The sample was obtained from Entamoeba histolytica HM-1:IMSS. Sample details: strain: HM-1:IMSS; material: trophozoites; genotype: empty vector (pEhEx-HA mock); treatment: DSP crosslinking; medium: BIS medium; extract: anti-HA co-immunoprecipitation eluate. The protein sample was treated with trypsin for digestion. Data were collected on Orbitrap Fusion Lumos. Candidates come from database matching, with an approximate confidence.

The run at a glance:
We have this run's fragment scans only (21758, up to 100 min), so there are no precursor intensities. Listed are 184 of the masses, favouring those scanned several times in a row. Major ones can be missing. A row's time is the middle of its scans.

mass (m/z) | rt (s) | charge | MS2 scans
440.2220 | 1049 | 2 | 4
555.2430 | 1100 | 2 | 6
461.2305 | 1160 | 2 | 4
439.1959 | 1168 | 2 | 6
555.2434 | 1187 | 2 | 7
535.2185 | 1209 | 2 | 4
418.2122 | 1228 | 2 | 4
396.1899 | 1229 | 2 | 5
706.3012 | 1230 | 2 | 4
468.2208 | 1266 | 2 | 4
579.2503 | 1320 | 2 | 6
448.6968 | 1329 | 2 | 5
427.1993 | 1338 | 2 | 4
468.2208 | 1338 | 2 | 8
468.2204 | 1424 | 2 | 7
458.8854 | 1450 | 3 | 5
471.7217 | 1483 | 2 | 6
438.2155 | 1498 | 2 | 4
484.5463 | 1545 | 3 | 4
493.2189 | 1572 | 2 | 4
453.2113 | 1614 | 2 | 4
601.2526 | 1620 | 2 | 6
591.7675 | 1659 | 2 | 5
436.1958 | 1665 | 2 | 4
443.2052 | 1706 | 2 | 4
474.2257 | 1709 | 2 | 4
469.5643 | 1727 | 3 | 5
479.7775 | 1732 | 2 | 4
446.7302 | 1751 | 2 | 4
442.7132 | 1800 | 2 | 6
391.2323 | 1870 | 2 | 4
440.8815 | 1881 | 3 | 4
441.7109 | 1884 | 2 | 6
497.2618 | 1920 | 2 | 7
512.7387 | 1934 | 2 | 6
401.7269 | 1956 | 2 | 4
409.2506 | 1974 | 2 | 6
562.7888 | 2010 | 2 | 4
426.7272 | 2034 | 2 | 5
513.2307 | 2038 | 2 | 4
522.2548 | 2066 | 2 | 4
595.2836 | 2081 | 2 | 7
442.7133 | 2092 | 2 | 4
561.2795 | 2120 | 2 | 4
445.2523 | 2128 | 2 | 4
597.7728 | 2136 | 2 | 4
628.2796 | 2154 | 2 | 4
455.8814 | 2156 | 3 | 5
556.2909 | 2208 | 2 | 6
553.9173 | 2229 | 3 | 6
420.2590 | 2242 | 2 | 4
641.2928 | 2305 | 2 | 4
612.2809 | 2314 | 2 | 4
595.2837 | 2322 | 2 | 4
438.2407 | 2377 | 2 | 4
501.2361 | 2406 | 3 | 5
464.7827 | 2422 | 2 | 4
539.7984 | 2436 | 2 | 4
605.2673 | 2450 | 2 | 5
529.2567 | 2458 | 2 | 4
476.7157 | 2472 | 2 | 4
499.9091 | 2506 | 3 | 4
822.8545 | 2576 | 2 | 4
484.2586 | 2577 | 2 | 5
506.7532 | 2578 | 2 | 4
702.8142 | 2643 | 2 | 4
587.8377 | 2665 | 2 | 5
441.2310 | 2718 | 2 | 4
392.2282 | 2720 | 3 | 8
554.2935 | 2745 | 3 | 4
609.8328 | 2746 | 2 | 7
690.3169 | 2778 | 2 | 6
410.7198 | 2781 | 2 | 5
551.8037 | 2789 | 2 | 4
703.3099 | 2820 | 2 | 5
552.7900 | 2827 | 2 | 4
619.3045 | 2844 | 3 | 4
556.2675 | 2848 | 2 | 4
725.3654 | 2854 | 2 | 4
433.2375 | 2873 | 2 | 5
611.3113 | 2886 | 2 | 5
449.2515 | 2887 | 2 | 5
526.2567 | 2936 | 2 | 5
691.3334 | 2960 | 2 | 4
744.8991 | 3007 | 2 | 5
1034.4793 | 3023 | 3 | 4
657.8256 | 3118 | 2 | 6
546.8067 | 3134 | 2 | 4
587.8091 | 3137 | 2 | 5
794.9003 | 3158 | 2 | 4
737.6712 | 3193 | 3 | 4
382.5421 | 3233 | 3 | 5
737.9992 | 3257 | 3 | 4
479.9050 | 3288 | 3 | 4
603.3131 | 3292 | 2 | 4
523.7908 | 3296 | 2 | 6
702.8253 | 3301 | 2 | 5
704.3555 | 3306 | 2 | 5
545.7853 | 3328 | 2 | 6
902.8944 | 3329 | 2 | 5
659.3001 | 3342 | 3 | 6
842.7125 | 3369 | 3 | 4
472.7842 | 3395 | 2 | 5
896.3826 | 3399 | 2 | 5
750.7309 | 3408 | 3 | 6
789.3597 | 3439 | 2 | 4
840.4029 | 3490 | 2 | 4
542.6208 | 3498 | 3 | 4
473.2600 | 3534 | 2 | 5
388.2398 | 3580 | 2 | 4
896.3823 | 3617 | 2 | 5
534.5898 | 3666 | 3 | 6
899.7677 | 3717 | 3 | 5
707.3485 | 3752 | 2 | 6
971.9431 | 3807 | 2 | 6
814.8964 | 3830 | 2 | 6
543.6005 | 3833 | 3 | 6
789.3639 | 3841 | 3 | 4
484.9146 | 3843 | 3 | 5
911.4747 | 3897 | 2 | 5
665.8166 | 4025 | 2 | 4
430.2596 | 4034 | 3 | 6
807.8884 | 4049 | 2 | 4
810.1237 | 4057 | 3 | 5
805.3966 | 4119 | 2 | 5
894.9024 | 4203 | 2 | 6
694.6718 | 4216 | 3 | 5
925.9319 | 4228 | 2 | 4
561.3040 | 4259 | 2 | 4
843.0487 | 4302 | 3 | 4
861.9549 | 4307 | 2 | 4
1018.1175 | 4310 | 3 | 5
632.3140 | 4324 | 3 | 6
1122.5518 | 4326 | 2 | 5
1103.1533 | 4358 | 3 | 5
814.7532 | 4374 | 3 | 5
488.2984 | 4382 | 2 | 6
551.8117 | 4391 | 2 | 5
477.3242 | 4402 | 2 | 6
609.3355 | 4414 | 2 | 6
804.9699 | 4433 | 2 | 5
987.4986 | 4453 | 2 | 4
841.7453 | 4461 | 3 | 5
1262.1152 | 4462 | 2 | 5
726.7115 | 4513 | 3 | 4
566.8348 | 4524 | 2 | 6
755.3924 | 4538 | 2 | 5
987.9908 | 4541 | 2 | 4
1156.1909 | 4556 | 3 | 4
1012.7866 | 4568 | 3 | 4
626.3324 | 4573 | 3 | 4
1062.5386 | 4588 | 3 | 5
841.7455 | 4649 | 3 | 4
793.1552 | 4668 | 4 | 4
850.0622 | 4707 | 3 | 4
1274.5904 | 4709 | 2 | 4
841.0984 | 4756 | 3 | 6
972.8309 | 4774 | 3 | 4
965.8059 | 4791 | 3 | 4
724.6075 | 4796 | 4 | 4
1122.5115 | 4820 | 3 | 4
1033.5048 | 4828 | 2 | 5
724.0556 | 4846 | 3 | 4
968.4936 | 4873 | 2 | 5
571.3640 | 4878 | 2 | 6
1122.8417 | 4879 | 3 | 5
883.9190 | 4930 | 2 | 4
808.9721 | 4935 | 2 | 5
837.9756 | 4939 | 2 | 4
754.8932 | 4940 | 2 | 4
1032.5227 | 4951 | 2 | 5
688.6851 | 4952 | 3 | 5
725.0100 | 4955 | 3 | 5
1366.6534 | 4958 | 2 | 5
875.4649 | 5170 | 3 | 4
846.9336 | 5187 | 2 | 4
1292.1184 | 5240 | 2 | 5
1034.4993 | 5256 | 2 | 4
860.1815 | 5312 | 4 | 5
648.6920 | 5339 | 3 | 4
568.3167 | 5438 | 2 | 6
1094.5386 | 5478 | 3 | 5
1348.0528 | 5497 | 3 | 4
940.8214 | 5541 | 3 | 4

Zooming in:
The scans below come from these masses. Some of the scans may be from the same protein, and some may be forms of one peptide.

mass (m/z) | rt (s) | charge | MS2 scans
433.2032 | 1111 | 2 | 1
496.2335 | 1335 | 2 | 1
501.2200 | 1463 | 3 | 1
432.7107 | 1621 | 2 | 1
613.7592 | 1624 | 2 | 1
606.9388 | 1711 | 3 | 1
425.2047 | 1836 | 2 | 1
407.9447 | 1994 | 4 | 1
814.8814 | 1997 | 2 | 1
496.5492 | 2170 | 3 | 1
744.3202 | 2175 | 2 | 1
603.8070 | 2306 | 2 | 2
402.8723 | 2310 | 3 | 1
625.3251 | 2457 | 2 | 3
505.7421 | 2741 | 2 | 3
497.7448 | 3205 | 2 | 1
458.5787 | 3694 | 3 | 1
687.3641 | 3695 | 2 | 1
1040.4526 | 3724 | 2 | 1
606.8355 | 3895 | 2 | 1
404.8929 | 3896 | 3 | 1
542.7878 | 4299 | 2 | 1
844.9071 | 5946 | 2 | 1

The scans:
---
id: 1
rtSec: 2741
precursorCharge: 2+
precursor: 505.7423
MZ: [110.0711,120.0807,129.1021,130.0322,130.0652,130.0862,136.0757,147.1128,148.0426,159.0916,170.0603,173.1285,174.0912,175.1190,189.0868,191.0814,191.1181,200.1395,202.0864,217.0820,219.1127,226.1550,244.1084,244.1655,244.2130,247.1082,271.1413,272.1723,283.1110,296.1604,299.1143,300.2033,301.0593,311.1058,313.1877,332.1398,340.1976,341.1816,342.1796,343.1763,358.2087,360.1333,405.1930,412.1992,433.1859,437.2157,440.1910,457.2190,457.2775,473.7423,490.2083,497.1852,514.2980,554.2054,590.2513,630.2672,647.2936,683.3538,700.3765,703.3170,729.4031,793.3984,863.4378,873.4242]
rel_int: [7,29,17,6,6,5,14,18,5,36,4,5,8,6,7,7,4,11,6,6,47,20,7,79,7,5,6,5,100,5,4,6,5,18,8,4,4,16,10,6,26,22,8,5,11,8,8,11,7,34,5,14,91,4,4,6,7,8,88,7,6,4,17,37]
Fragment ions:
- 147.11: y1
- 244.17: y2
- 358.21: y3
- 457.28: y4
- 514.30: y5
- 700.38: y6
- 863.44: y7
- 311.11: b2
- 497.19: b3
- 554.21: b4
- 129.10: y1-H2O
- 130.09: y1-NH3
- 226.16: y2-H2O
- 340.20: y3-H2O
- 341.18: y3-NH3
- 683.35: y6-NH3
- 342.18: y6-NH3 2+
- 247.11: b2-CH4SO
- 433.19: b3-CH4SO
- 490.21: b4-CH4SO
- 703.32: b6-CH4SO
- 283.11: a2
- 473.74: parent-CH4SO 2+
- 244.11: int. WG
- 271.14: int. GVN
- 343.18: int. WGV
- 457.22: int. WGVN
- 136.08: imm Y
- 159.09: imm W
Candidate: M(+15.99)YWGVNPK [99%]
Source protein: Nitrogen fixation protein NifU (EHI_049620, A0A8U0WQ51)

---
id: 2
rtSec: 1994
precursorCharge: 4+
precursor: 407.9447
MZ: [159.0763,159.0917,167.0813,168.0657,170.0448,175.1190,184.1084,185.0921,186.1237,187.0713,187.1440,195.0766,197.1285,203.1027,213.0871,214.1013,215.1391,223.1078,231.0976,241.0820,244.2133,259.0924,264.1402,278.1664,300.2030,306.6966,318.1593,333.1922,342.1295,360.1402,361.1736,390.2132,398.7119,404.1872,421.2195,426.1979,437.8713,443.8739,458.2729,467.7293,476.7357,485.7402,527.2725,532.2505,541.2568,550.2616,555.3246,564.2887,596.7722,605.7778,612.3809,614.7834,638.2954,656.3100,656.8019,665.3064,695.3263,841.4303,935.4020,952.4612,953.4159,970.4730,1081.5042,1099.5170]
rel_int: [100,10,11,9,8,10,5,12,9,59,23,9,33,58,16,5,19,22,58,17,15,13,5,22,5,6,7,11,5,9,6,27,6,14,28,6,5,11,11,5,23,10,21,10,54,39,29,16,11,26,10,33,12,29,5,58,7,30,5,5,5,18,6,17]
Fragment ions:
- 333.19: y2
- 390.21: y3
- 527.27: y4
- 264.14: y4 2+
- 656.31: y5
- 841.43: y7
- 421.22: y7 2+
- 970.47: y8
- 485.74: y8 2+
- 1099.52: y9
- 550.26: y9 2+
- 614.78: y10 2+
- 665.31: y11 2+
- 443.87: y11 3+
- 187.07: b2
- 952.46: y8-H2O
- 476.74: y8-H2O 2+
- 1081.50: y9-H2O
- 541.26: y9-H2O 2+
- 605.78: y10-H2O 2+
- 159.08: a2
- 186.12: int. GK
- 187.14: int. IT-CO
- 197.13: int. IT-H2O
- 203.10: int. TE-CO
- 213.09: int. TE-H2O
- 215.14: int. IT
- 231.10: int. TE
- 241.08: int. EE-H2O
- 259.09: int. EE
- 342.13: int. TEE-H2O
- 360.14: int. TEE
- 159.09: imm W
Candidate: GEITEEEGKEHGWK [99%]
Source protein: Nitrogen fixation protein NifU (EHI_049620, A0A8U0WQ51)

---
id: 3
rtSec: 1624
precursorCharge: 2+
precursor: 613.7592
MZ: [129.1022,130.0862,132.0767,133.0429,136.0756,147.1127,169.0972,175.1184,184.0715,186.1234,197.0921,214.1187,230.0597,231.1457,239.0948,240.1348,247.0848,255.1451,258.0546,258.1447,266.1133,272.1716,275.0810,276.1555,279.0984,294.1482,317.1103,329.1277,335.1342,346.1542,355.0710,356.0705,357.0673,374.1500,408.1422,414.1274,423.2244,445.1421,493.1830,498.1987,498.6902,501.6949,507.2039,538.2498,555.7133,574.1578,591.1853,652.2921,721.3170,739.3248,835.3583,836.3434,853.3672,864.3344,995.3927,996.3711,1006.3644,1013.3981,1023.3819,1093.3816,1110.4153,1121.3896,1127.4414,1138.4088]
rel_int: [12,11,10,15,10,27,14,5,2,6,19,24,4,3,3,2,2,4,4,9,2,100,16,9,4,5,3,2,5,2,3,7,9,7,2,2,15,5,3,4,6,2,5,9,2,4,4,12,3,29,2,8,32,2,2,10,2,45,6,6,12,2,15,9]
Fragment ions:
- 147.11: y1
- 276.16: y2
- 423.22: y3
- 538.25: y4
- 652.29: y5
- 739.32: y6
- 853.37: y7
- 1013.40: y8
- 507.20: y8 2+
- 1127.44: y9
- 214.12: b2
- 374.15: b3
- 129.10: y1-H2O
- 130.09: y1-NH3
- 258.14: y2-H2O
- 721.32: y6-H2O
- 835.36: y7-H2O
- 836.34: y7-NH3
- 995.39: y8-H2O
- 996.37: y8-NH3
- 498.20: y8-H2O 2+
- 498.69: y8-NH3 2+
- 1110.42: y9-NH3
- 555.71: y9-NH3 2+
- 197.09: b2-NH3
- 186.12: a2
- 346.15: a3
- 247.08: int. NC(+57.02)-CO
- 275.08: int. NC(+57.02)
- 317.11: int. SND
- 133.04: imm C(cam)
Candidate: VNC(+57.02)NSNDFEK [99%]
Source protein: Nitrogen fixation protein NifU (EHI_049620, A0A8U0WQ51)

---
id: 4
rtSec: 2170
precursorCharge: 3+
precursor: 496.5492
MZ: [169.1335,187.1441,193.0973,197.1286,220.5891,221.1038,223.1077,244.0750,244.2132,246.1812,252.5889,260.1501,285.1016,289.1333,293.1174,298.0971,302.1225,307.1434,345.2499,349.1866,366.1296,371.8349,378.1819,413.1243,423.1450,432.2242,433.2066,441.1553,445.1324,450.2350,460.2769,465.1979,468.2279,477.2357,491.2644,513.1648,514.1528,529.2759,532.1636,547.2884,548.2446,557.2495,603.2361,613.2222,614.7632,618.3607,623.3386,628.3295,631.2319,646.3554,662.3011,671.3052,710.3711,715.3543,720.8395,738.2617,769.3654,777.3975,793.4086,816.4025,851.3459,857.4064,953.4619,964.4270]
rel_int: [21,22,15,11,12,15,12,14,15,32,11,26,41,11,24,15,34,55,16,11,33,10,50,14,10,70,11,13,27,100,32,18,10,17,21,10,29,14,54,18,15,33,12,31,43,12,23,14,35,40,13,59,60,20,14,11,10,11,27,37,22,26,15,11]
Fragment ions:
- 246.18: y2
- 345.25: y3
- 460.28: y4
- 623.34: y5
- 710.37: y6
- 857.41: y7
- 285.10: b2
- 445.13: b3
- 532.16: b4
- 631.23: b5
- 793.41: y7-CH4SO
- 221.10: b2-CH4SO
- 514.15: b4-H2O
- 613.22: b5-H2O
- 603.24: a5
- 366.13: int. SYD
- 465.20: int. SYDV
- 477.24: int. YDVV
- 513.16: int. M(+15.99)SYD
Candidate: M(+15.99)HC(+57.02)SVM(+15.99)SYDVVK [99%]
Source protein: Nitrogen fixation protein NifU (EHI_049620, A0A8U0WQ51)
Another precursor seems to contribute: KGYTPVLDC(+57.02)HTSHIAC(+57.02)K (4+, m/z 497.49): y2 307.14, b3 349.19, y3 378.18, b4 450.24, y4 491.26, b5 547.29, b6 646.36, y6 715.35, y7 816.40, y8 953.46

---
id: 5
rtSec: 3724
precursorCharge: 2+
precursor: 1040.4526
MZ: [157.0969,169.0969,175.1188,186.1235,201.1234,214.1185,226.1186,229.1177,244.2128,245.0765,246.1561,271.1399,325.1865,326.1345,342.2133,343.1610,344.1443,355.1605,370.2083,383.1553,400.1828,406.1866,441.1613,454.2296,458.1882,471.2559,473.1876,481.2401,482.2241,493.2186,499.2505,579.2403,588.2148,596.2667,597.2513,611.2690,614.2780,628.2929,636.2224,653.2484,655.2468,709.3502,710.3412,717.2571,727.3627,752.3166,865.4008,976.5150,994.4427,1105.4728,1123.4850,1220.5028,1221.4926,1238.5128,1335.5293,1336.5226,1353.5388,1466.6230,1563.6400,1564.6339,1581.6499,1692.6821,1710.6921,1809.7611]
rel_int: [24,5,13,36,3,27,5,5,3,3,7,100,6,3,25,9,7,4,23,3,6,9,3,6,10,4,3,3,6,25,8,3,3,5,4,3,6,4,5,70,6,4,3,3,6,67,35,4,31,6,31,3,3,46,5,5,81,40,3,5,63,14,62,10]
Fragment ions:
- 175.12: y1
- 246.16: y2
- 406.19: y3
- 493.22: y4
- 653.25: y5
- 752.32: y6
- 865.40: y7
- 994.44: y8
- 1123.49: y9
- 1238.51: y10
- 1353.54: y11
- 1466.62: y12
- 1581.65: y13
- 1710.69: y14
- 1809.76: y15
- 157.10: b2
- 271.14: b3
- 370.21: b4
- 499.25: b5
- 614.28: b6
- 727.36: b7
- 636.22: y5-NH3
- 1105.47: y9-H2O
- 1220.50: y10-H2O
- 1221.49: y10-NH3
- 1335.53: y11-H2O
- 1336.52: y11-NH3
- 1563.64: y13-H2O
- 1564.63: y13-NH3
- 1692.68: y14-H2O
- 481.24: b5-H2O
- 482.22: b5-NH3
- 596.27: b6-H2O
- 597.25: b6-NH3
- 709.35: b7-H2O
- 710.34: b7-NH3
- 342.21: a4
- 471.26: a5
- 186.12: int. VN-CO
- 201.12: int. VE-CO
- 214.12: int. VN
- 229.12: int. VE
- 245.08: int. ED
- 326.13: int. VED-H2O
- 343.16: int. NVE
- 344.14: int. VED
- 458.19: int. NVED
- 473.19: int. EDLD
Candidate: GVNVEDLDDEEIVC(+57.02)SC(+57.02)AR [99%]
Source protein: Nitrogen fixation protein NifU (EHI_049620, A0A8U0WQ51)

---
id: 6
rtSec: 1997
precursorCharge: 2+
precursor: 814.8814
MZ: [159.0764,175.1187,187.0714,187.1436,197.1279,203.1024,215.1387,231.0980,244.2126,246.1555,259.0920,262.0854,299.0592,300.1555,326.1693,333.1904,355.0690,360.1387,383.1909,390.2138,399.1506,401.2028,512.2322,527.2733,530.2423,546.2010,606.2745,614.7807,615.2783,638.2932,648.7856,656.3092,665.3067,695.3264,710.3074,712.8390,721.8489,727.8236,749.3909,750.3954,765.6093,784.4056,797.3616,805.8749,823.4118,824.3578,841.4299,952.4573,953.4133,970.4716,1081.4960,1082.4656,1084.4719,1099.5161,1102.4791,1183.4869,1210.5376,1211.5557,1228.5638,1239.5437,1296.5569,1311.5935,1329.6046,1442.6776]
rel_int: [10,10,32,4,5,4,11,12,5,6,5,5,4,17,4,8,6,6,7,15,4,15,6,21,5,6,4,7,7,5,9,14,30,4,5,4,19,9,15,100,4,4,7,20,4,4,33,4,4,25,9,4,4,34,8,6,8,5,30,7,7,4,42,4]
The same neutral mass as scan 2, at another charge and at about the same time. Recurring here: that scan's y3, y4, y5, y7, y8, y9, y10 2+ and y11 2+.
Fragment ions:
- 333.19: y2
- 390.21: y3
- 527.27: y4
- 656.31: y5
- 784.41: y6
- 841.43: y7
- 970.47: y8
- 1099.52: y9
- 1228.56: y10
- 614.78: y10 2+
- 1329.60: y11
- 665.31: y11 2+
- 1442.68: y12
- 721.85: y12 2+
- 187.07: b2
- 300.16: b3
- 401.20: b4
- 530.24: b5
- 1102.48: b10
- 1239.54: b11
- 1296.56: b12
- 648.79: b12 2+
- 638.29: y5-H2O
- 823.41: y7-H2O
- 952.46: y8-H2O
- 1081.50: y9-H2O
- 1210.54: y10-H2O
- 606.27: y10-NH3 2+
- 1311.59: y11-H2O
- 712.84: y12-H2O 2+
- 383.19: b4-H2O
- 512.23: b5-H2O
- 1084.47: b10-H2O
- 159.08: a2
- 1211.56: a11
- 805.87: parent-H2O 2+
- 187.14: int. IT-CO
- 197.13: int. IT-H2O
- 203.10: int. TE-CO
- 215.14: int. IT
- 231.10: int. TE
- 259.09: int. EE
- 360.14: int. TEE
- 615.28: y10 2+ iso1
Candidate: GEITEEEGKEHGWK [99%]
Source protein: Nitrogen fixation protein NifU (EHI_049620, A0A8U0WQ51)

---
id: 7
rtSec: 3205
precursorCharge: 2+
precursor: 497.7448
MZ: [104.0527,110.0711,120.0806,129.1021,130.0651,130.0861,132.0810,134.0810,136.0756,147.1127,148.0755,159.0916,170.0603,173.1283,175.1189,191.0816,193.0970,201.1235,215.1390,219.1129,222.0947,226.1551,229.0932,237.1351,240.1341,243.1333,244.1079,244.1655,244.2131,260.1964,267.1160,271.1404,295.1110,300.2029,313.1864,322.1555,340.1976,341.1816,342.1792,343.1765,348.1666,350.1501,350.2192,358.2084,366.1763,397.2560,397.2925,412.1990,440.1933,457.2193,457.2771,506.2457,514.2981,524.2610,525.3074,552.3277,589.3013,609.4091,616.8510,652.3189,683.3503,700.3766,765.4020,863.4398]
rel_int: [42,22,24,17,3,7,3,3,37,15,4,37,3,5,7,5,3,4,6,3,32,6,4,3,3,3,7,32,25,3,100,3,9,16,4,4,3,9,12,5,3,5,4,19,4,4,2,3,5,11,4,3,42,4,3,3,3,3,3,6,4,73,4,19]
Compared with scan 1, the neutral mass is about 16.00 Da lighter. Recurring here: scan 1's y1, y2, y3, y4, y5, y6 and y7. Moved by the same mass: scan 1's b2 to 295.11.
Fragment ions:
- 147.11: y1
- 244.17: y2
- 358.21: y3
- 457.28: y4
- 514.30: y5
- 700.38: y6
- 863.44: y7
- 295.11: b2
- 129.10: y1-H2O
- 130.09: y1-NH3
- 226.16: y2-H2O
- 340.20: y3-H2O
- 341.18: y3-NH3
- 683.35: y6-NH3
- 342.18: y6-NH3 2+
- 267.12: a2
- 244.11: int. WG
- 271.14: int. GVN
- 322.16: int. YW-CO
- 343.18: int. WGV
- 350.15: int. YW
- 457.22: int. WGVN
- 104.05: imm M
- 136.08: imm Y
- 159.09: imm W
Candidate: MYWGVNPK [99%]
Source protein: Nitrogen fixation protein NifU (EHI_049620, A0A8U0WQ51)

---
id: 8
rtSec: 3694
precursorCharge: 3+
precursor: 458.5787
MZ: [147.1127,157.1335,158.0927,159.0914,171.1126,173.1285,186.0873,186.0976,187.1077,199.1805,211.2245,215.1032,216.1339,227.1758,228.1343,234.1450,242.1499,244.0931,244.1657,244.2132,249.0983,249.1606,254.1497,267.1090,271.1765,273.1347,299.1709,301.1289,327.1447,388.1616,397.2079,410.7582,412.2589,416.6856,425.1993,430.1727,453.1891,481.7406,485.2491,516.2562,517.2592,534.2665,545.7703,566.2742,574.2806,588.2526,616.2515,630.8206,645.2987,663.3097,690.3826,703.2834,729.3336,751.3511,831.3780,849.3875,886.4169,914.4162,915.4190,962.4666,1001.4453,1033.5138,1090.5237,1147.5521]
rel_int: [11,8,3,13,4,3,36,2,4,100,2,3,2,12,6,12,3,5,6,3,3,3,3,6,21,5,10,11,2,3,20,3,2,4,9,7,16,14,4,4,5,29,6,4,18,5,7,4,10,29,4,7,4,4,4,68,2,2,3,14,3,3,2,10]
Fragment ions:
- 147.11: y1
- 234.15: y2
- 397.21: y3
- 534.27: y4
- 663.31: y5
- 849.39: y6
- 425.20: y6 2+
- 962.47: y7
- 481.74: y7 2+
- 1033.51: y8
- 517.26: y8 2+
- 1090.52: y9
- 545.77: y9 2+
- 1147.55: y10
- 574.28: y10 2+
- 630.82: y11 2+
- 227.18: b2
- 412.26: b5
- 216.13: y2-H2O
- 516.26: y4-H2O
- 645.30: y5-H2O
- 831.38: y6-H2O
- 416.69: y6-NH3 2+
- 199.18: a2
- 171.11: int. IG
- 186.09: int. GGA
- 228.13: int. IGG
- 242.15: int. GAL
- 249.10: int. EH-H2O
- 267.11: int. EH
- 273.13: int. HY-CO
- 299.17: int. IGGA
- 301.13: int. HY
- 388.16: int. HYS
- 430.17: int. EHY
- 453.19: int. WEH
- 566.27: int. LWEH
- 616.25: int. WEHY
- 159.09: imm W
Candidate: LIGGALWEHYSK [99%]
Source protein: Nitrogen fixation protein NifU (EHI_049620, A0A8U0WQ51)

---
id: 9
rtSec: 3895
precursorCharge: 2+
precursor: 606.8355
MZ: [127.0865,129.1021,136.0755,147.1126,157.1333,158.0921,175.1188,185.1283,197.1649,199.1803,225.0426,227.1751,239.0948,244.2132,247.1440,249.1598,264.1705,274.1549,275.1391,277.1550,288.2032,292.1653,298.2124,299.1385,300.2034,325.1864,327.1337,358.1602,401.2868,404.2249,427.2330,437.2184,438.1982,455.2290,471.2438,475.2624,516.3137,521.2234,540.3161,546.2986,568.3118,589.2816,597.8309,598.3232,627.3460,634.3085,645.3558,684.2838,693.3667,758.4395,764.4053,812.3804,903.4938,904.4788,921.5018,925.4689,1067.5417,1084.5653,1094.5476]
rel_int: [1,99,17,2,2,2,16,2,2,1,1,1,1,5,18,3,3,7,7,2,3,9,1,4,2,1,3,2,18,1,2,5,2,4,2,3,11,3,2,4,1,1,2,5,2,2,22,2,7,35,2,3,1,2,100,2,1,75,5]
Fragment ions:
- 175.12: y1
- 288.20: y2
- 401.29: y3
- 516.31: y4
- 645.36: y5
- 758.44: y6
- 921.50: y7
- 1084.57: y8
- 292.17: b2
- 455.23: b3
- 568.31: b4
- 812.38: b6
- 925.47: b7
- 158.09: y1-NH3
- 627.35: y5-H2O
- 903.49: y7-H2O
- 904.48: y7-NH3
- 1067.54: y8-NH3
- 274.15: b2-H2O
- 275.14: b2-NH3
- 437.22: b3-H2O
- 438.20: b3-NH3
- 264.17: a2
- 427.23: a3
- 540.32: a4
- 597.83: parent-H2O 2+
- 598.32: parent-NH3 2+
- 199.18: int. IL-CO
- 227.18: int. IL
- 249.16: int. YL-CO
- 277.16: int. YL
- 299.14: int. YY-CO
- 327.13: int. YY
- 358.16: int. LED
- 471.24: int. LEDI
- 521.22: int. YLED
- 136.08: imm Y
Candidate: KYYLEDILR [99%]
Source protein: Nitrogen fixation protein NifU (EHI_049620, A0A8U0WQ51)

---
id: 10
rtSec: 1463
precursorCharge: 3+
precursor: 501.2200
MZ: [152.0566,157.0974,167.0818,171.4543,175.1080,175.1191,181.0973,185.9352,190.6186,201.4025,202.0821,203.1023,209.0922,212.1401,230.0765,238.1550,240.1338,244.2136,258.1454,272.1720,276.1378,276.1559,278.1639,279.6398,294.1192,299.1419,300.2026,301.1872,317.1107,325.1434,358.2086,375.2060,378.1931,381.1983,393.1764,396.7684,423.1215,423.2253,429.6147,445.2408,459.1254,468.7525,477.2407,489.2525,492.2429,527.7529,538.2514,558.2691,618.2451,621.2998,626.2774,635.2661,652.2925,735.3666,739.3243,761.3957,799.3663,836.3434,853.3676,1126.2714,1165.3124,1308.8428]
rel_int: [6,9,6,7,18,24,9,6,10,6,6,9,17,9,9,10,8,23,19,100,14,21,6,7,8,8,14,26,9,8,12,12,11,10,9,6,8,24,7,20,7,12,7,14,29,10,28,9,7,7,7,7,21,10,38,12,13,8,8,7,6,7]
Compared with scan 3, this peptide measures about 275.13 Da heavier. Shared peaks include scan 3's y2, y3, y4, y5, y6 and y7. Moved by the same mass: scan 3's b2 to 489.25 (b4 here).
Fragment ions:
- 276.16: y2
- 423.23: y3
- 538.25: y4
- 652.29: y5
- 739.32: y6
- 853.37: y7
- 276.14: b2
- 375.21: b3
- 489.25: b4
- 325.14: b5 2+
- 258.15: y2-H2O
- 635.27: y5-NH3
- 836.34: y7-NH3
- 212.14: b2-CH4SO
- 317.11: int. SND
Candidate: M(+15.99)KVNC(+57.02)NSNDFEK [99%]
Source protein: Nitrogen fixation protein NifU (EHI_049620, A0A8U0WQ51)

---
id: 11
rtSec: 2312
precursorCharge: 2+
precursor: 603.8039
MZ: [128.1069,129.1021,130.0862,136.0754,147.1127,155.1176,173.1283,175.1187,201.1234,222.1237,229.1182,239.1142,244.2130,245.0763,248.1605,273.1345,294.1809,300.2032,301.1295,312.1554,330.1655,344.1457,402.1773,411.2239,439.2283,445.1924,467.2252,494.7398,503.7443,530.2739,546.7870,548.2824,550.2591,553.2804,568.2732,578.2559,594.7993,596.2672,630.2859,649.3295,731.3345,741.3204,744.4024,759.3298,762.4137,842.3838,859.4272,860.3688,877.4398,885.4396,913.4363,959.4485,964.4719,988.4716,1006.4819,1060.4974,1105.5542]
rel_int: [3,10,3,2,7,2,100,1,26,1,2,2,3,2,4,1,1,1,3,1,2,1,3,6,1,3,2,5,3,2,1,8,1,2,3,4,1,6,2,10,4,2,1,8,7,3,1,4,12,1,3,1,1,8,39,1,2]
Fragment ions:
- 147.11: y1
- 248.16: y2
- 411.22: y3
- 548.28: y4
- 649.33: y5
- 762.41: y6
- 877.44: y7
- 439.23: y7 2+
- 1006.48: y8
- 503.74: y8 2+
- 1105.55: y9
- 553.28: y9 2+
- 201.12: b2
- 330.17: b3
- 445.19: b4
- 959.45: b8
- 1060.50: b9
- 129.10: y1-H2O
- 130.09: y1-NH3
- 530.27: y4-H2O
- 744.40: y6-H2O
- 859.43: y7-H2O
- 988.47: y8-H2O
- 494.74: y8-H2O 2+
- 312.16: b3-H2O
- 173.13: a2
- 594.80: parent-H2O 2+
- 229.12: int. VE
- 239.11: int. TH
- 245.08: int. ED
- 273.13: int. HY-CO
- 301.13: int. HY
- 344.15: int. VED
- 402.18: int. THY
- 467.23: int. DITH
- 136.08: imm Y
Candidate: TVEDITHYTK [99%]
Source protein: Nitrogen fixation protein NifU (EHI_049620, A0A8U0WQ51)

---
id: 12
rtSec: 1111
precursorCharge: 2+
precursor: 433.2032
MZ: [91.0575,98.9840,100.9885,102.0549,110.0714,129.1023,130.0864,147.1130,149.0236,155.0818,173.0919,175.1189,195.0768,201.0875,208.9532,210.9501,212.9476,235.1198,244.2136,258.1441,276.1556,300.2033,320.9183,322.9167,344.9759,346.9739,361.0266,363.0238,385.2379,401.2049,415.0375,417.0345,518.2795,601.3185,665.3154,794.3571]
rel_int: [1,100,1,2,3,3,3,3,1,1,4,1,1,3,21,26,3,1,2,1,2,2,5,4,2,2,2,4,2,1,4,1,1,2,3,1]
Fragment ions:
- 147.11: y1
- 276.16: y2
- 518.28: y4
- 665.32: y5
- 794.36: y6
- 201.09: b2
- 129.10: y1-H2O
- 130.09: y1-NH3
- 258.14: y2-H2O
- 601.32: y5-CH4SO
- 173.09: a2
- 401.20: parent-CH4SO 2+
- 102.05: imm E
Candidate: AEM(+15.99)EIEK [90%]
Source protein: Nitrogen fixation protein NifU (EHI_049620, A0A8U0WQ51)

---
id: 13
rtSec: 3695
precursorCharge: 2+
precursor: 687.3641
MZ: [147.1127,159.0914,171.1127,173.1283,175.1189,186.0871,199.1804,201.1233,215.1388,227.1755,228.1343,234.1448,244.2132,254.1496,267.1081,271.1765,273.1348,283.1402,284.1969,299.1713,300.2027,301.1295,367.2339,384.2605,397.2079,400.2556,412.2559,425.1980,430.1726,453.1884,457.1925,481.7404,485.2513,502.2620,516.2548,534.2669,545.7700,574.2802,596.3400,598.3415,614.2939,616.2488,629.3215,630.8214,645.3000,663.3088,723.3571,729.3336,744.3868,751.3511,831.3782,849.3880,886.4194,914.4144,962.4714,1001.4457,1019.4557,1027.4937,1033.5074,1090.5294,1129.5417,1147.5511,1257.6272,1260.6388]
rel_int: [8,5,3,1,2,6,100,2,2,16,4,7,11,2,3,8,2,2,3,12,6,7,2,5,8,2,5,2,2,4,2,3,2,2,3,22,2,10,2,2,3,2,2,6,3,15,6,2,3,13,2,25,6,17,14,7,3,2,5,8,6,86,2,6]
Same neutral mass as scan 8, at another charge and at about the same time. The peaks in common include that scan's y7, y7 2+, y8, y9, y9 2+, y10, y10 2+ and y11 2+.
Fragment ions:
- 147.11: y1
- 234.14: y2
- 397.21: y3
- 534.27: y4
- 663.31: y5
- 849.39: y6
- 425.20: y6 2+
- 962.47: y7
- 481.74: y7 2+
- 1033.51: y8
- 1090.53: y9
- 545.77: y9 2+
- 1147.55: y10
- 574.28: y10 2+
- 1260.64: y11
- 630.82: y11 2+
- 227.18: b2
- 284.20: b3
- 412.26: b5
- 516.25: y4-H2O
- 645.30: y5-H2O
- 831.38: y6-H2O
- 1129.54: y10-H2O
- 199.18: a2
- 384.26: a5
- 171.11: int. IG
- 186.09: int. GGA
- 228.13: int. IGG
- 267.11: int. EH
- 273.13: int. HY-CO
- 299.17: int. IGGA
- 301.13: int. HY
- 430.17: int. EHY
- 453.19: int. WEH
- 616.25: int. WEHY
- 159.09: imm W
Candidate: LIGGALWEHYSK [99%]
Source protein: Nitrogen fixation protein NifU (EHI_049620, A0A8U0WQ51)

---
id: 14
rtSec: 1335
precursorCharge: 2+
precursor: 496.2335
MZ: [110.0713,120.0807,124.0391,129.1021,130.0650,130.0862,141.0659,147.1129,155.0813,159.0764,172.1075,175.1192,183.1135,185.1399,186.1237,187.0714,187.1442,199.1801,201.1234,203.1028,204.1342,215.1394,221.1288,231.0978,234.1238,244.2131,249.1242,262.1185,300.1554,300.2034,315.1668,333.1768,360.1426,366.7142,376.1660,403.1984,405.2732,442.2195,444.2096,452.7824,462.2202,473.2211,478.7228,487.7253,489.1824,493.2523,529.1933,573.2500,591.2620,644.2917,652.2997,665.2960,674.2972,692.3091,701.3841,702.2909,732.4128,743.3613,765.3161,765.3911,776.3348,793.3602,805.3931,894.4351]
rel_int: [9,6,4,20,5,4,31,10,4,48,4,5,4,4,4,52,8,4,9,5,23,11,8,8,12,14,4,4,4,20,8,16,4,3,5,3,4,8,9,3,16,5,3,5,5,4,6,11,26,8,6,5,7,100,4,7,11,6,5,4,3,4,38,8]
Relative to scan 6, the neutral mass is about 637.30 Da lighter. The peaks in common include that scan's b2 and b3. Moved by the same mass: that scan's y6 to 147.11 (y1 here), y7 to 204.13 (y2 here), y8 to 333.18 (y3 here), y9 to 462.22 (y4 here), y10 to 591.26 (y5 here).
Fragment ions:
- 147.11: y1
- 204.13: y2
- 333.18: y3
- 462.22: y4
- 591.26: y5
- 692.31: y6
- 805.39: y7
- 403.20: y7 2+
- 187.07: b2
- 300.16: b3
- 129.10: y1-H2O
- 130.09: y1-NH3
- 186.12: y2-H2O
- 315.17: y3-H2O
- 444.21: y4-H2O
- 573.25: y5-H2O
- 674.30: y6-H2O
- 159.08: a2
- 187.14: int. IT-CO
- 203.10: int. TE-CO
- 215.14: int. IT
- 231.10: int. TE
- 360.14: int. TEE
- 473.22: int. EITE
- 489.18: int. TEEE
Candidate: GEITEEEGK [99%]
Source protein: Nitrogen fixation protein NifU (EHI_049620, A0A8U0WQ51)

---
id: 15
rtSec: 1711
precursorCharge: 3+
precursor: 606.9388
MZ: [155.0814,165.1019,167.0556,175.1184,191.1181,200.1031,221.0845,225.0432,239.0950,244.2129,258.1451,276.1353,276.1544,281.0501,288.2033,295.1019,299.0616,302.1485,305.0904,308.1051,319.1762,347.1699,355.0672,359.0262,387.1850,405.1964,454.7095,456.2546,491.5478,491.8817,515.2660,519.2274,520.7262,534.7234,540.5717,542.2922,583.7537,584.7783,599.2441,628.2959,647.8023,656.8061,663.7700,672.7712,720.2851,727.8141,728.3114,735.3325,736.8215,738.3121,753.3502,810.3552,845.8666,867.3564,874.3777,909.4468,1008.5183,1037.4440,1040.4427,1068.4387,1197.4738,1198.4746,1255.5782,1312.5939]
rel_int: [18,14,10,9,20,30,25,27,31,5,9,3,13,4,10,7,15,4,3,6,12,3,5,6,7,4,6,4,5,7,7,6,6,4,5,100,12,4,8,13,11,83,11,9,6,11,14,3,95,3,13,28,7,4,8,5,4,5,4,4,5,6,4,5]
Fragment ions:
- 276.15: y2
- 405.20: y3
- 753.35: y7
- 909.45: y8
- 1008.52: y9
- 584.78: y10 2+
- 1255.58: y11
- 628.30: y11 2+
- 1312.59: y12
- 656.81: y12 2+
- 736.82: y13 2+
- 810.36: y14 2+
- 540.57: y14 3+
- 845.87: y15 2+
- 874.38: y16 2+
- 200.10: b3
- 347.17: b4
- 258.15: y2-H2O
- 387.19: y3-H2O
- 735.33: y7-H2O
- 647.80: y12-H2O 2+
- 727.81: y13-H2O 2+
- 728.31: y13-NH3 2+
- 319.18: a4
- 155.08: int. PG
- 276.14: int. GAF
- 305.09: int. C(+57.02)GS
- 308.11: int. FC(+57.02)
Candidate: AGAFC(+57.02)GSC(+57.02)VRPGGHEEK [99%]
Source protein: Nitrogen fixation protein NifU (EHI_049620, A0A8U0WQ51)

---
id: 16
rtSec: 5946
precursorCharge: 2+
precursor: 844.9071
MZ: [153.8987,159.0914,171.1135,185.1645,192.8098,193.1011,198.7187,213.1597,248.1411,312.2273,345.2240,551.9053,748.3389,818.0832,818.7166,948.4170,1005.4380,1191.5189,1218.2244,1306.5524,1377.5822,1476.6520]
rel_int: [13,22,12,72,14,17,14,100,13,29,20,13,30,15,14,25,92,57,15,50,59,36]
Fragment ions:
- 345.22: y3
- 748.34: y7
- 948.42: y9
- 1005.44: y10
- 1191.52: y11
- 1306.55: y12
- 1377.58: y13
- 1476.65: y14
- 213.16: b2
- 312.23: b3
- 185.16: a2
- 171.11: int. VA
- 159.09: imm W
Candidate: VIVADWGAEAC(+57.02)GDAVR [99%]
Source protein: Nitrogen fixation protein NifU (EHI_049620, A0A8U0WQ51)

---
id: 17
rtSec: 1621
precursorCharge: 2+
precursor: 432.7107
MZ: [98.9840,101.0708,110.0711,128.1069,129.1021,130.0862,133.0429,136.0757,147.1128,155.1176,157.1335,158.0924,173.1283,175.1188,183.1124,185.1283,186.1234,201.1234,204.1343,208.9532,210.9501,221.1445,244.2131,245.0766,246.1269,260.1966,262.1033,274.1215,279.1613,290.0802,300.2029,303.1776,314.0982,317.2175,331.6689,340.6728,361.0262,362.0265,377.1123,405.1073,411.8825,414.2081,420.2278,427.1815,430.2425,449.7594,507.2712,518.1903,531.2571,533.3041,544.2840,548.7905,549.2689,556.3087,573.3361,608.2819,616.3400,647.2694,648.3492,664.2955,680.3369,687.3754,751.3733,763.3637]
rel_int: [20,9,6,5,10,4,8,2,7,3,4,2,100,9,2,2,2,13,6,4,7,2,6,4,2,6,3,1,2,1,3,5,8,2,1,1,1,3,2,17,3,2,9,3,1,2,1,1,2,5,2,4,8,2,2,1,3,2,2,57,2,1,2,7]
Fragment ions:
- 147.11: y1
- 260.20: y2
- 420.23: y3
- 549.27: y4
- 664.30: y5
- 763.36: y6
- 201.12: b2
- 129.10: y1-H2O
- 130.09: y1-NH3
- 531.26: y4-H2O
- 647.27: y5-NH3
- 183.11: b2-H2O
- 427.18: b4-H2O
- 173.13: a2
- 245.08: int. DE
- 246.13: int. C(+57.02)L-CO
- 274.12: int. C(+57.02)L
- 290.08: int. EC(+57.02)
- 405.11: int. DEC(+57.02)
- 518.19: int. DEC(+57.02)L
- 133.04: imm C(cam)
Candidate: TVDEC(+57.02)LK [99%]
Source protein: Nitrogen fixation protein NifU (EHI_049620, A0A8U0WQ51)

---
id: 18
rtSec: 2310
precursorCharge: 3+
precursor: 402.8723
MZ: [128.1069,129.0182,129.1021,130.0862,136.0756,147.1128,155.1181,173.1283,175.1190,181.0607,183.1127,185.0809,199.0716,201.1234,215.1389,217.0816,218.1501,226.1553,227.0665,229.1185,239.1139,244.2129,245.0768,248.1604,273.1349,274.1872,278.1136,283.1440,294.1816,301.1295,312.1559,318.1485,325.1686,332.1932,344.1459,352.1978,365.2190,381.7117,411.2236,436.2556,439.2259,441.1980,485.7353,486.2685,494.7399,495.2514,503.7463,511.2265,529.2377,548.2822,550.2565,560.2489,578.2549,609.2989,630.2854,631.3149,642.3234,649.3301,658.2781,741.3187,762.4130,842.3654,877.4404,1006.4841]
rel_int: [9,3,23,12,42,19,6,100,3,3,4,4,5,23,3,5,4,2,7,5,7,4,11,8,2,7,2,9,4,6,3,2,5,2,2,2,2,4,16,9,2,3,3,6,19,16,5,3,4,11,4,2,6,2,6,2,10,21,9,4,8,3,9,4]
Same neutral mass as scan 11, at another charge and at about the same time. Recurring here: scan 11's y3, y4, y5, y6, y7, y7 2+, y8 and y8 2+.
Fragment ions:
- 147.11: y1
- 248.16: y2
- 411.22: y3
- 548.28: y4
- 649.33: y5
- 325.17: y5 2+
- 762.41: y6
- 381.71: y6 2+
- 877.44: y7
- 439.23: y7 2+
- 1006.48: y8
- 503.75: y8 2+
- 201.12: b2
- 129.10: y1-H2O
- 130.09: y1-NH3
- 631.31: y5-H2O
- 494.74: y8-H2O 2+
- 183.11: b2-H2O
- 312.16: b3-H2O
- 173.13: a2
- 215.14: int. IT
- 217.08: int. ED-CO
- 227.07: int. ED-H2O
- 229.12: int. VE
- 239.11: int. TH
- 245.08: int. ED
- 273.13: int. HY-CO
- 301.13: int. HY
- 344.15: int. VED
- 352.20: int. ITH
- 136.08: imm Y
Candidate: TVEDITHYTK [99%]
Source protein: Nitrogen fixation protein NifU (EHI_049620, A0A8U0WQ51)

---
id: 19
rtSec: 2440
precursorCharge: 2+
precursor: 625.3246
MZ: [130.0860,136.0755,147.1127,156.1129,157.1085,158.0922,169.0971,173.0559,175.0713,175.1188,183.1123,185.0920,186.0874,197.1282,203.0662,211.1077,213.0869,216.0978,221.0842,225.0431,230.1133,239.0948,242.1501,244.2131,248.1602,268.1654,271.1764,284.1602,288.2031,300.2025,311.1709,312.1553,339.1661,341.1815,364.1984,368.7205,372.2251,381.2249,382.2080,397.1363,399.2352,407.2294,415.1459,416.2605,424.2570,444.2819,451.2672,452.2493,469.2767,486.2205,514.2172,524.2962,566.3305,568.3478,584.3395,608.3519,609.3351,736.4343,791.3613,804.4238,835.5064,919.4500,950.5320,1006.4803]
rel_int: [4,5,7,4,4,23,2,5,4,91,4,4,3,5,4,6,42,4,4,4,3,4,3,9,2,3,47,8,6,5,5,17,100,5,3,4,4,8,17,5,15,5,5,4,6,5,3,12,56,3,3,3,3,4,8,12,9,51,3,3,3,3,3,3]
Fragment ions:
- 147.11: y1
- 372.23: y3
- 469.28: y4
- 568.35: y5
- 736.43: y7
- 368.72: y7 2+
- 835.51: y8
- 950.53: y9
- 524.30: y10 2+
- 203.07: b2
- 415.15: b4
- 514.22: b5
- 130.09: y1-NH3
- 451.27: y4-H2O
- 452.25: y4-NH3
- 397.14: b4-H2O
- 175.07: a2
- 486.22: a5
- 268.17: int. VPA
- 312.16: int. PDV
Candidate: DSPDVPAVPPQK [99%]
Source protein: Nitrogen fixation protein NifU (EHI_049620, A0A8U0WQ51)

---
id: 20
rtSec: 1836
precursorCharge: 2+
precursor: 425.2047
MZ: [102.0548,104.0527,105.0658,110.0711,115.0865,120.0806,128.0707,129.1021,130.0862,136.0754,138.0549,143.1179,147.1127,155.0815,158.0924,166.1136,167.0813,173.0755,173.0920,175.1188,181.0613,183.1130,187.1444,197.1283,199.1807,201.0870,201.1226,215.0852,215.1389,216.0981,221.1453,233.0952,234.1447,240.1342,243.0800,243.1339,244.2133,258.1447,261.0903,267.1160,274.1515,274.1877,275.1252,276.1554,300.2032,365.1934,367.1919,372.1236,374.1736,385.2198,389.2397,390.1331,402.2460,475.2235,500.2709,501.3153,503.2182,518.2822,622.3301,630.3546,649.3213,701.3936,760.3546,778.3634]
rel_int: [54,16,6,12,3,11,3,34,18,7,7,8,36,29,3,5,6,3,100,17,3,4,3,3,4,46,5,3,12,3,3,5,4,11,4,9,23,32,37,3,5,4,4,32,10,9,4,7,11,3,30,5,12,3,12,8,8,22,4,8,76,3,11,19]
Against scan 12, this peptide measures about 16.00 Da lighter. The peaks in common include scan 12's b2, y1, y2 and y4. Moved by the same mass: that scan's y5 to 649.32, y6 to 778.36.
Fragment ions:
- 147.11: y1
- 276.16: y2
- 389.24: y3
- 518.28: y4
- 649.32: y5
- 778.36: y6
- 201.09: b2
- 129.10: y1-H2O
- 130.09: y1-NH3
- 258.14: y2-H2O
- 500.27: y4-H2O
- 760.35: y6-H2O
- 173.09: a2
- 233.10: int. EM-CO
- 243.08: int. EM-H2O
- 261.09: int. EM
- 372.12: int. EME-H2O
- 374.17: int. MEI
- 390.13: int. EME
- 503.22: int. EMEI
- 102.05: imm E
- 104.05: imm M
Candidate: AEMEIEK [99%]
Source protein: Nitrogen fixation protein NifU (EHI_049620, A0A8U0WQ51)
Another precursor seems to contribute: LEKEAAEVQVR (3+, m/z 424.57): y1 175.12, b2 243.13, y2 274.19, y3 402.25, y4 501.32, y5 630.35, y6 701.39

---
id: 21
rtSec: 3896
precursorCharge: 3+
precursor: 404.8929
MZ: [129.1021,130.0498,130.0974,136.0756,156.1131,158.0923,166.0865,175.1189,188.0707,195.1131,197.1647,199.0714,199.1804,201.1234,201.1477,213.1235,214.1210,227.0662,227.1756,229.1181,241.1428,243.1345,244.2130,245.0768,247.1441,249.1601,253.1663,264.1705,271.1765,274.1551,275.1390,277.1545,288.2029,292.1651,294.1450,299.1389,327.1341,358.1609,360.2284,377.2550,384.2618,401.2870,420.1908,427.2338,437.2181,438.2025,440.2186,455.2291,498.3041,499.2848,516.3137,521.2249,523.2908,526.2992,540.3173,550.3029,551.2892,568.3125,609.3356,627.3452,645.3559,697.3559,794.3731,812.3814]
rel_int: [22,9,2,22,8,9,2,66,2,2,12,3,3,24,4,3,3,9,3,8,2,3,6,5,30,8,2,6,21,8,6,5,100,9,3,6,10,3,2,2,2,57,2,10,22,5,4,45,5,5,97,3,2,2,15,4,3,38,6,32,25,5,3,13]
The same neutral mass as scan 9, in a different charge state and at about the same time. Shared peaks include scan 9's b3, b4, b6, y1, y2, y3, y4 and y5.
Fragment ions:
- 175.12: y1
- 288.20: y2
- 401.29: y3
- 201.15: y3 2+
- 516.31: y4
- 645.36: y5
- 292.17: b2
- 455.23: b3
- 568.31: b4
- 697.36: b5
- 812.38: b6
- 158.09: y1-NH3
- 271.18: y2-NH3
- 384.26: y3-NH3
- 498.30: y4-H2O
- 499.28: y4-NH3
- 627.35: y5-H2O
- 274.16: b2-H2O
- 275.14: b2-NH3
- 437.22: b3-H2O
- 438.20: b3-NH3
- 550.30: b4-H2O
- 551.29: b4-NH3
- 794.37: b6-H2O
- 264.17: a2
- 427.23: a3
- 540.32: a4
- 199.18: int. IL-CO
- 201.12: int. DI-CO
- 227.07: int. ED-H2O
- 227.18: int. IL
- 229.12: int. DI
- 243.13: int. LE
- 245.08: int. ED
- 249.16: int. YL-CO
- 277.15: int. YL
- 299.14: int. YY-CO
- 327.13: int. YY
- 358.16: int. LED
- 440.22: int. YYL
- 521.22: int. YLED
- 136.08: imm Y
Candidate: KYYLEDILR [99%]
Source protein: Nitrogen fixation protein NifU (EHI_049620, A0A8U0WQ51)

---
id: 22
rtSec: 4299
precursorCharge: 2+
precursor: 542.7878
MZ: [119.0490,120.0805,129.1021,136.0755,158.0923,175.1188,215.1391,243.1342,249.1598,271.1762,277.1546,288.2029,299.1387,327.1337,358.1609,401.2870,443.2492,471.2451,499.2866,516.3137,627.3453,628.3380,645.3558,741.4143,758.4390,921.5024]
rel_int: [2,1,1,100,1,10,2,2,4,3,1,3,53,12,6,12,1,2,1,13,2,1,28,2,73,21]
Against scan 9, the neutral mass is about 128.10 Da lighter. Shared peaks include scan 9's y1, y2, y3, y4, y5, y6 and y7. Shifted by that mass: scan 9's b3 to 327.13 (b2 here).
Fragment ions:
- 175.12: y1
- 288.20: y2
- 401.29: y3
- 516.31: y4
- 645.36: y5
- 758.44: y6
- 921.50: y7
- 327.13: b2
- 158.09: y1-NH3
- 271.18: y2-NH3
- 499.29: y4-NH3
- 627.35: y5-H2O
- 741.41: y6-NH3
- 299.14: a2
- 215.14: int. LE-CO
- 243.13: int. LE
- 249.16: int. YL-CO
- 277.15: int. YL
- 358.16: int. LED
- 471.25: int. LEDI
- 136.08: imm Y
Candidate: YYLEDILR [99%]
Source protein: Nitrogen fixation protein NifU (EHI_049620, A0A8U0WQ51)

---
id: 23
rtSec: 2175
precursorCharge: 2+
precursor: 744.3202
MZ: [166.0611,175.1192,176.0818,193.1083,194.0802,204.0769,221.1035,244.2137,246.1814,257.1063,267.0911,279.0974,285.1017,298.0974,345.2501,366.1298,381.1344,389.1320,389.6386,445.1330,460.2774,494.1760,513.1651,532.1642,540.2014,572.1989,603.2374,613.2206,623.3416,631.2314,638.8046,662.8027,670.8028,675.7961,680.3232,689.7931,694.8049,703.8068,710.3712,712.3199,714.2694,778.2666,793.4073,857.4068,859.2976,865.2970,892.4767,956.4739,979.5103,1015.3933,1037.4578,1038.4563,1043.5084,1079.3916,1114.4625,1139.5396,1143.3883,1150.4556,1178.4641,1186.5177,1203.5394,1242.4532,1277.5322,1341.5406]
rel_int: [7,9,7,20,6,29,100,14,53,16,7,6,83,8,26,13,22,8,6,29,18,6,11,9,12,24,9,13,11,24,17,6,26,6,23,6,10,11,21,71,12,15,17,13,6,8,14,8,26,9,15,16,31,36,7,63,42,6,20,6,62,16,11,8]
Same neutral mass as scan 4, in a different charge state and at about the same time. The peaks in common include scan 4's b4, b5, y2, y3, y4, y5, y6 and y7.
Fragment ions:
- 246.18: y2
- 345.25: y3
- 460.28: y4
- 623.34: y5
- 710.37: y6
- 857.41: y7
- 956.47: y8
- 1043.51: y9
- 1203.54: y10
- 670.80: y11 2+
- 285.10: b2
- 445.13: b3
- 532.16: b4
- 631.23: b5
- 778.27: b6
- 389.64: b6 2+
- 865.30: b7
- 1143.39: b9
- 572.20: b9 2+
- 1242.45: b10
- 793.41: y7-CH4SO
- 892.48: y8-CH4SO
- 979.51: y9-CH4SO
- 1139.54: y10-CH4SO
- 1186.52: y10-NH3
- 638.80: y11-CH4SO 2+
- 221.10: b2-CH4SO
- 267.09: b2-H2O
- 381.13: b3-CH4SO
- 613.22: b5-H2O
- 714.27: b6-CH4SO
- 1079.39: b9-CH4SO
- 1178.46: b10-CH4SO
- 1277.53: b11-CH4SO
- 257.11: a2
- 603.24: a5
- 712.32: parent-CH4SO 2+
- 279.10: int. YD
- 298.10: int. HC(+57.02)
- 366.13: int. SYD
- 494.18: int. C(+57.02)SVM(+15.99)
- 513.17: int. M(+15.99)SYD
Candidate: M(+15.99)HC(+57.02)SVM(+15.99)SYDVVK [99%]
Source protein: Nitrogen fixation protein NifU (EHI_049620, A0A8U0WQ51)

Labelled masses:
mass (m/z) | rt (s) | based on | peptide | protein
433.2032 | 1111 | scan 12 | AEM(+15.99)EIEK | Nitrogen fixation protein NifU (A0A8U0WQ51)
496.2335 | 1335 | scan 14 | GEITEEEGK | Nitrogen fixation protein NifU (A0A8U0WQ51)
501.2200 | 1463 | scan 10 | M(+15.99)KVNC(+57.02)NSNDFEK | Nitrogen fixation protein NifU (A0A8U0WQ51)
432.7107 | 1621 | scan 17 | TVDEC(+57.02)LK | Nitrogen fixation protein NifU (A0A8U0WQ51)
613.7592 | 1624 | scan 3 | VNC(+57.02)NSNDFEK | Nitrogen fixation protein NifU (A0A8U0WQ51)
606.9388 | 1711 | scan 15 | AGAFC(+57.02)GSC(+57.02)VRPGGHEEK | Nitrogen fixation protein NifU (A0A8U0WQ51)
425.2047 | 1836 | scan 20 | AEMEIEK | Nitrogen fixation protein NifU (A0A8U0WQ51)
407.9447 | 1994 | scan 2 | GEITEEEGKEHGWK | Nitrogen fixation protein NifU (A0A8U0WQ51)
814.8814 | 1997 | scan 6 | GEITEEEGKEHGWK | Nitrogen fixation protein NifU (A0A8U0WQ51)
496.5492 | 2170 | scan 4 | M(+15.99)HC(+57.02)SVM(+15.99)SYDVVK | Nitrogen fixation protein NifU (A0A8U0WQ51)
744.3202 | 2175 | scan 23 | M(+15.99)HC(+57.02)SVM(+15.99)SYDVVK | Nitrogen fixation protein NifU (A0A8U0WQ51)
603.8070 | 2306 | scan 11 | TVEDITHYTK | Nitrogen fixation protein NifU (A0A8U0WQ51)
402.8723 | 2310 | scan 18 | TVEDITHYTK | Nitrogen fixation protein NifU (A0A8U0WQ51)
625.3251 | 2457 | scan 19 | DSPDVPAVPPQK | Nitrogen fixation protein NifU (A0A8U0WQ51)
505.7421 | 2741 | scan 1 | M(+15.99)YWGVNPK | Nitrogen fixation protein NifU (A0A8U0WQ51)
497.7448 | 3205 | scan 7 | MYWGVNPK | Nitrogen fixation protein NifU (A0A8U0WQ51)
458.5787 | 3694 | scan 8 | LIGGALWEHYSK | Nitrogen fixation protein NifU (A0A8U0WQ51)
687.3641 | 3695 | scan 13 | LIGGALWEHYSK | Nitrogen fixation protein NifU (A0A8U0WQ51)
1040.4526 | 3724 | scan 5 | GVNVEDLDDEEIVC(+57.02)SC(+57.02)AR | Nitrogen fixation protein NifU (A0A8U0WQ51)
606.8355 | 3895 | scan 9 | KYYLEDILR | Nitrogen fixation protein NifU (A0A8U0WQ51)
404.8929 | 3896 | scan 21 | KYYLEDILR | Nitrogen fixation protein NifU (A0A8U0WQ51)
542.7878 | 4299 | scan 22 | YYLEDILR | Nitrogen fixation protein NifU (A0A8U0WQ51)
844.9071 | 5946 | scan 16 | VIVADWGAEAC(+57.02)GDAVR | Nitrogen fixation protein NifU (A0A8U0WQ51)

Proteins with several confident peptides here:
- Scans 1, 2, 3, 4, 5, 6, 7, 8, 9, 10, 11, 12, 13, 14, 15, 16, 17, 18, 19, 20, 21, 22 and 23: 16 peptides of Nitrogen fixation protein NifU (EHI_049620, A0A8U0WQ51). These scans cover residues 6-17, 30-67, 99-105, 117-140, 148-165, 182-217 and 221-239 of its 348 residues.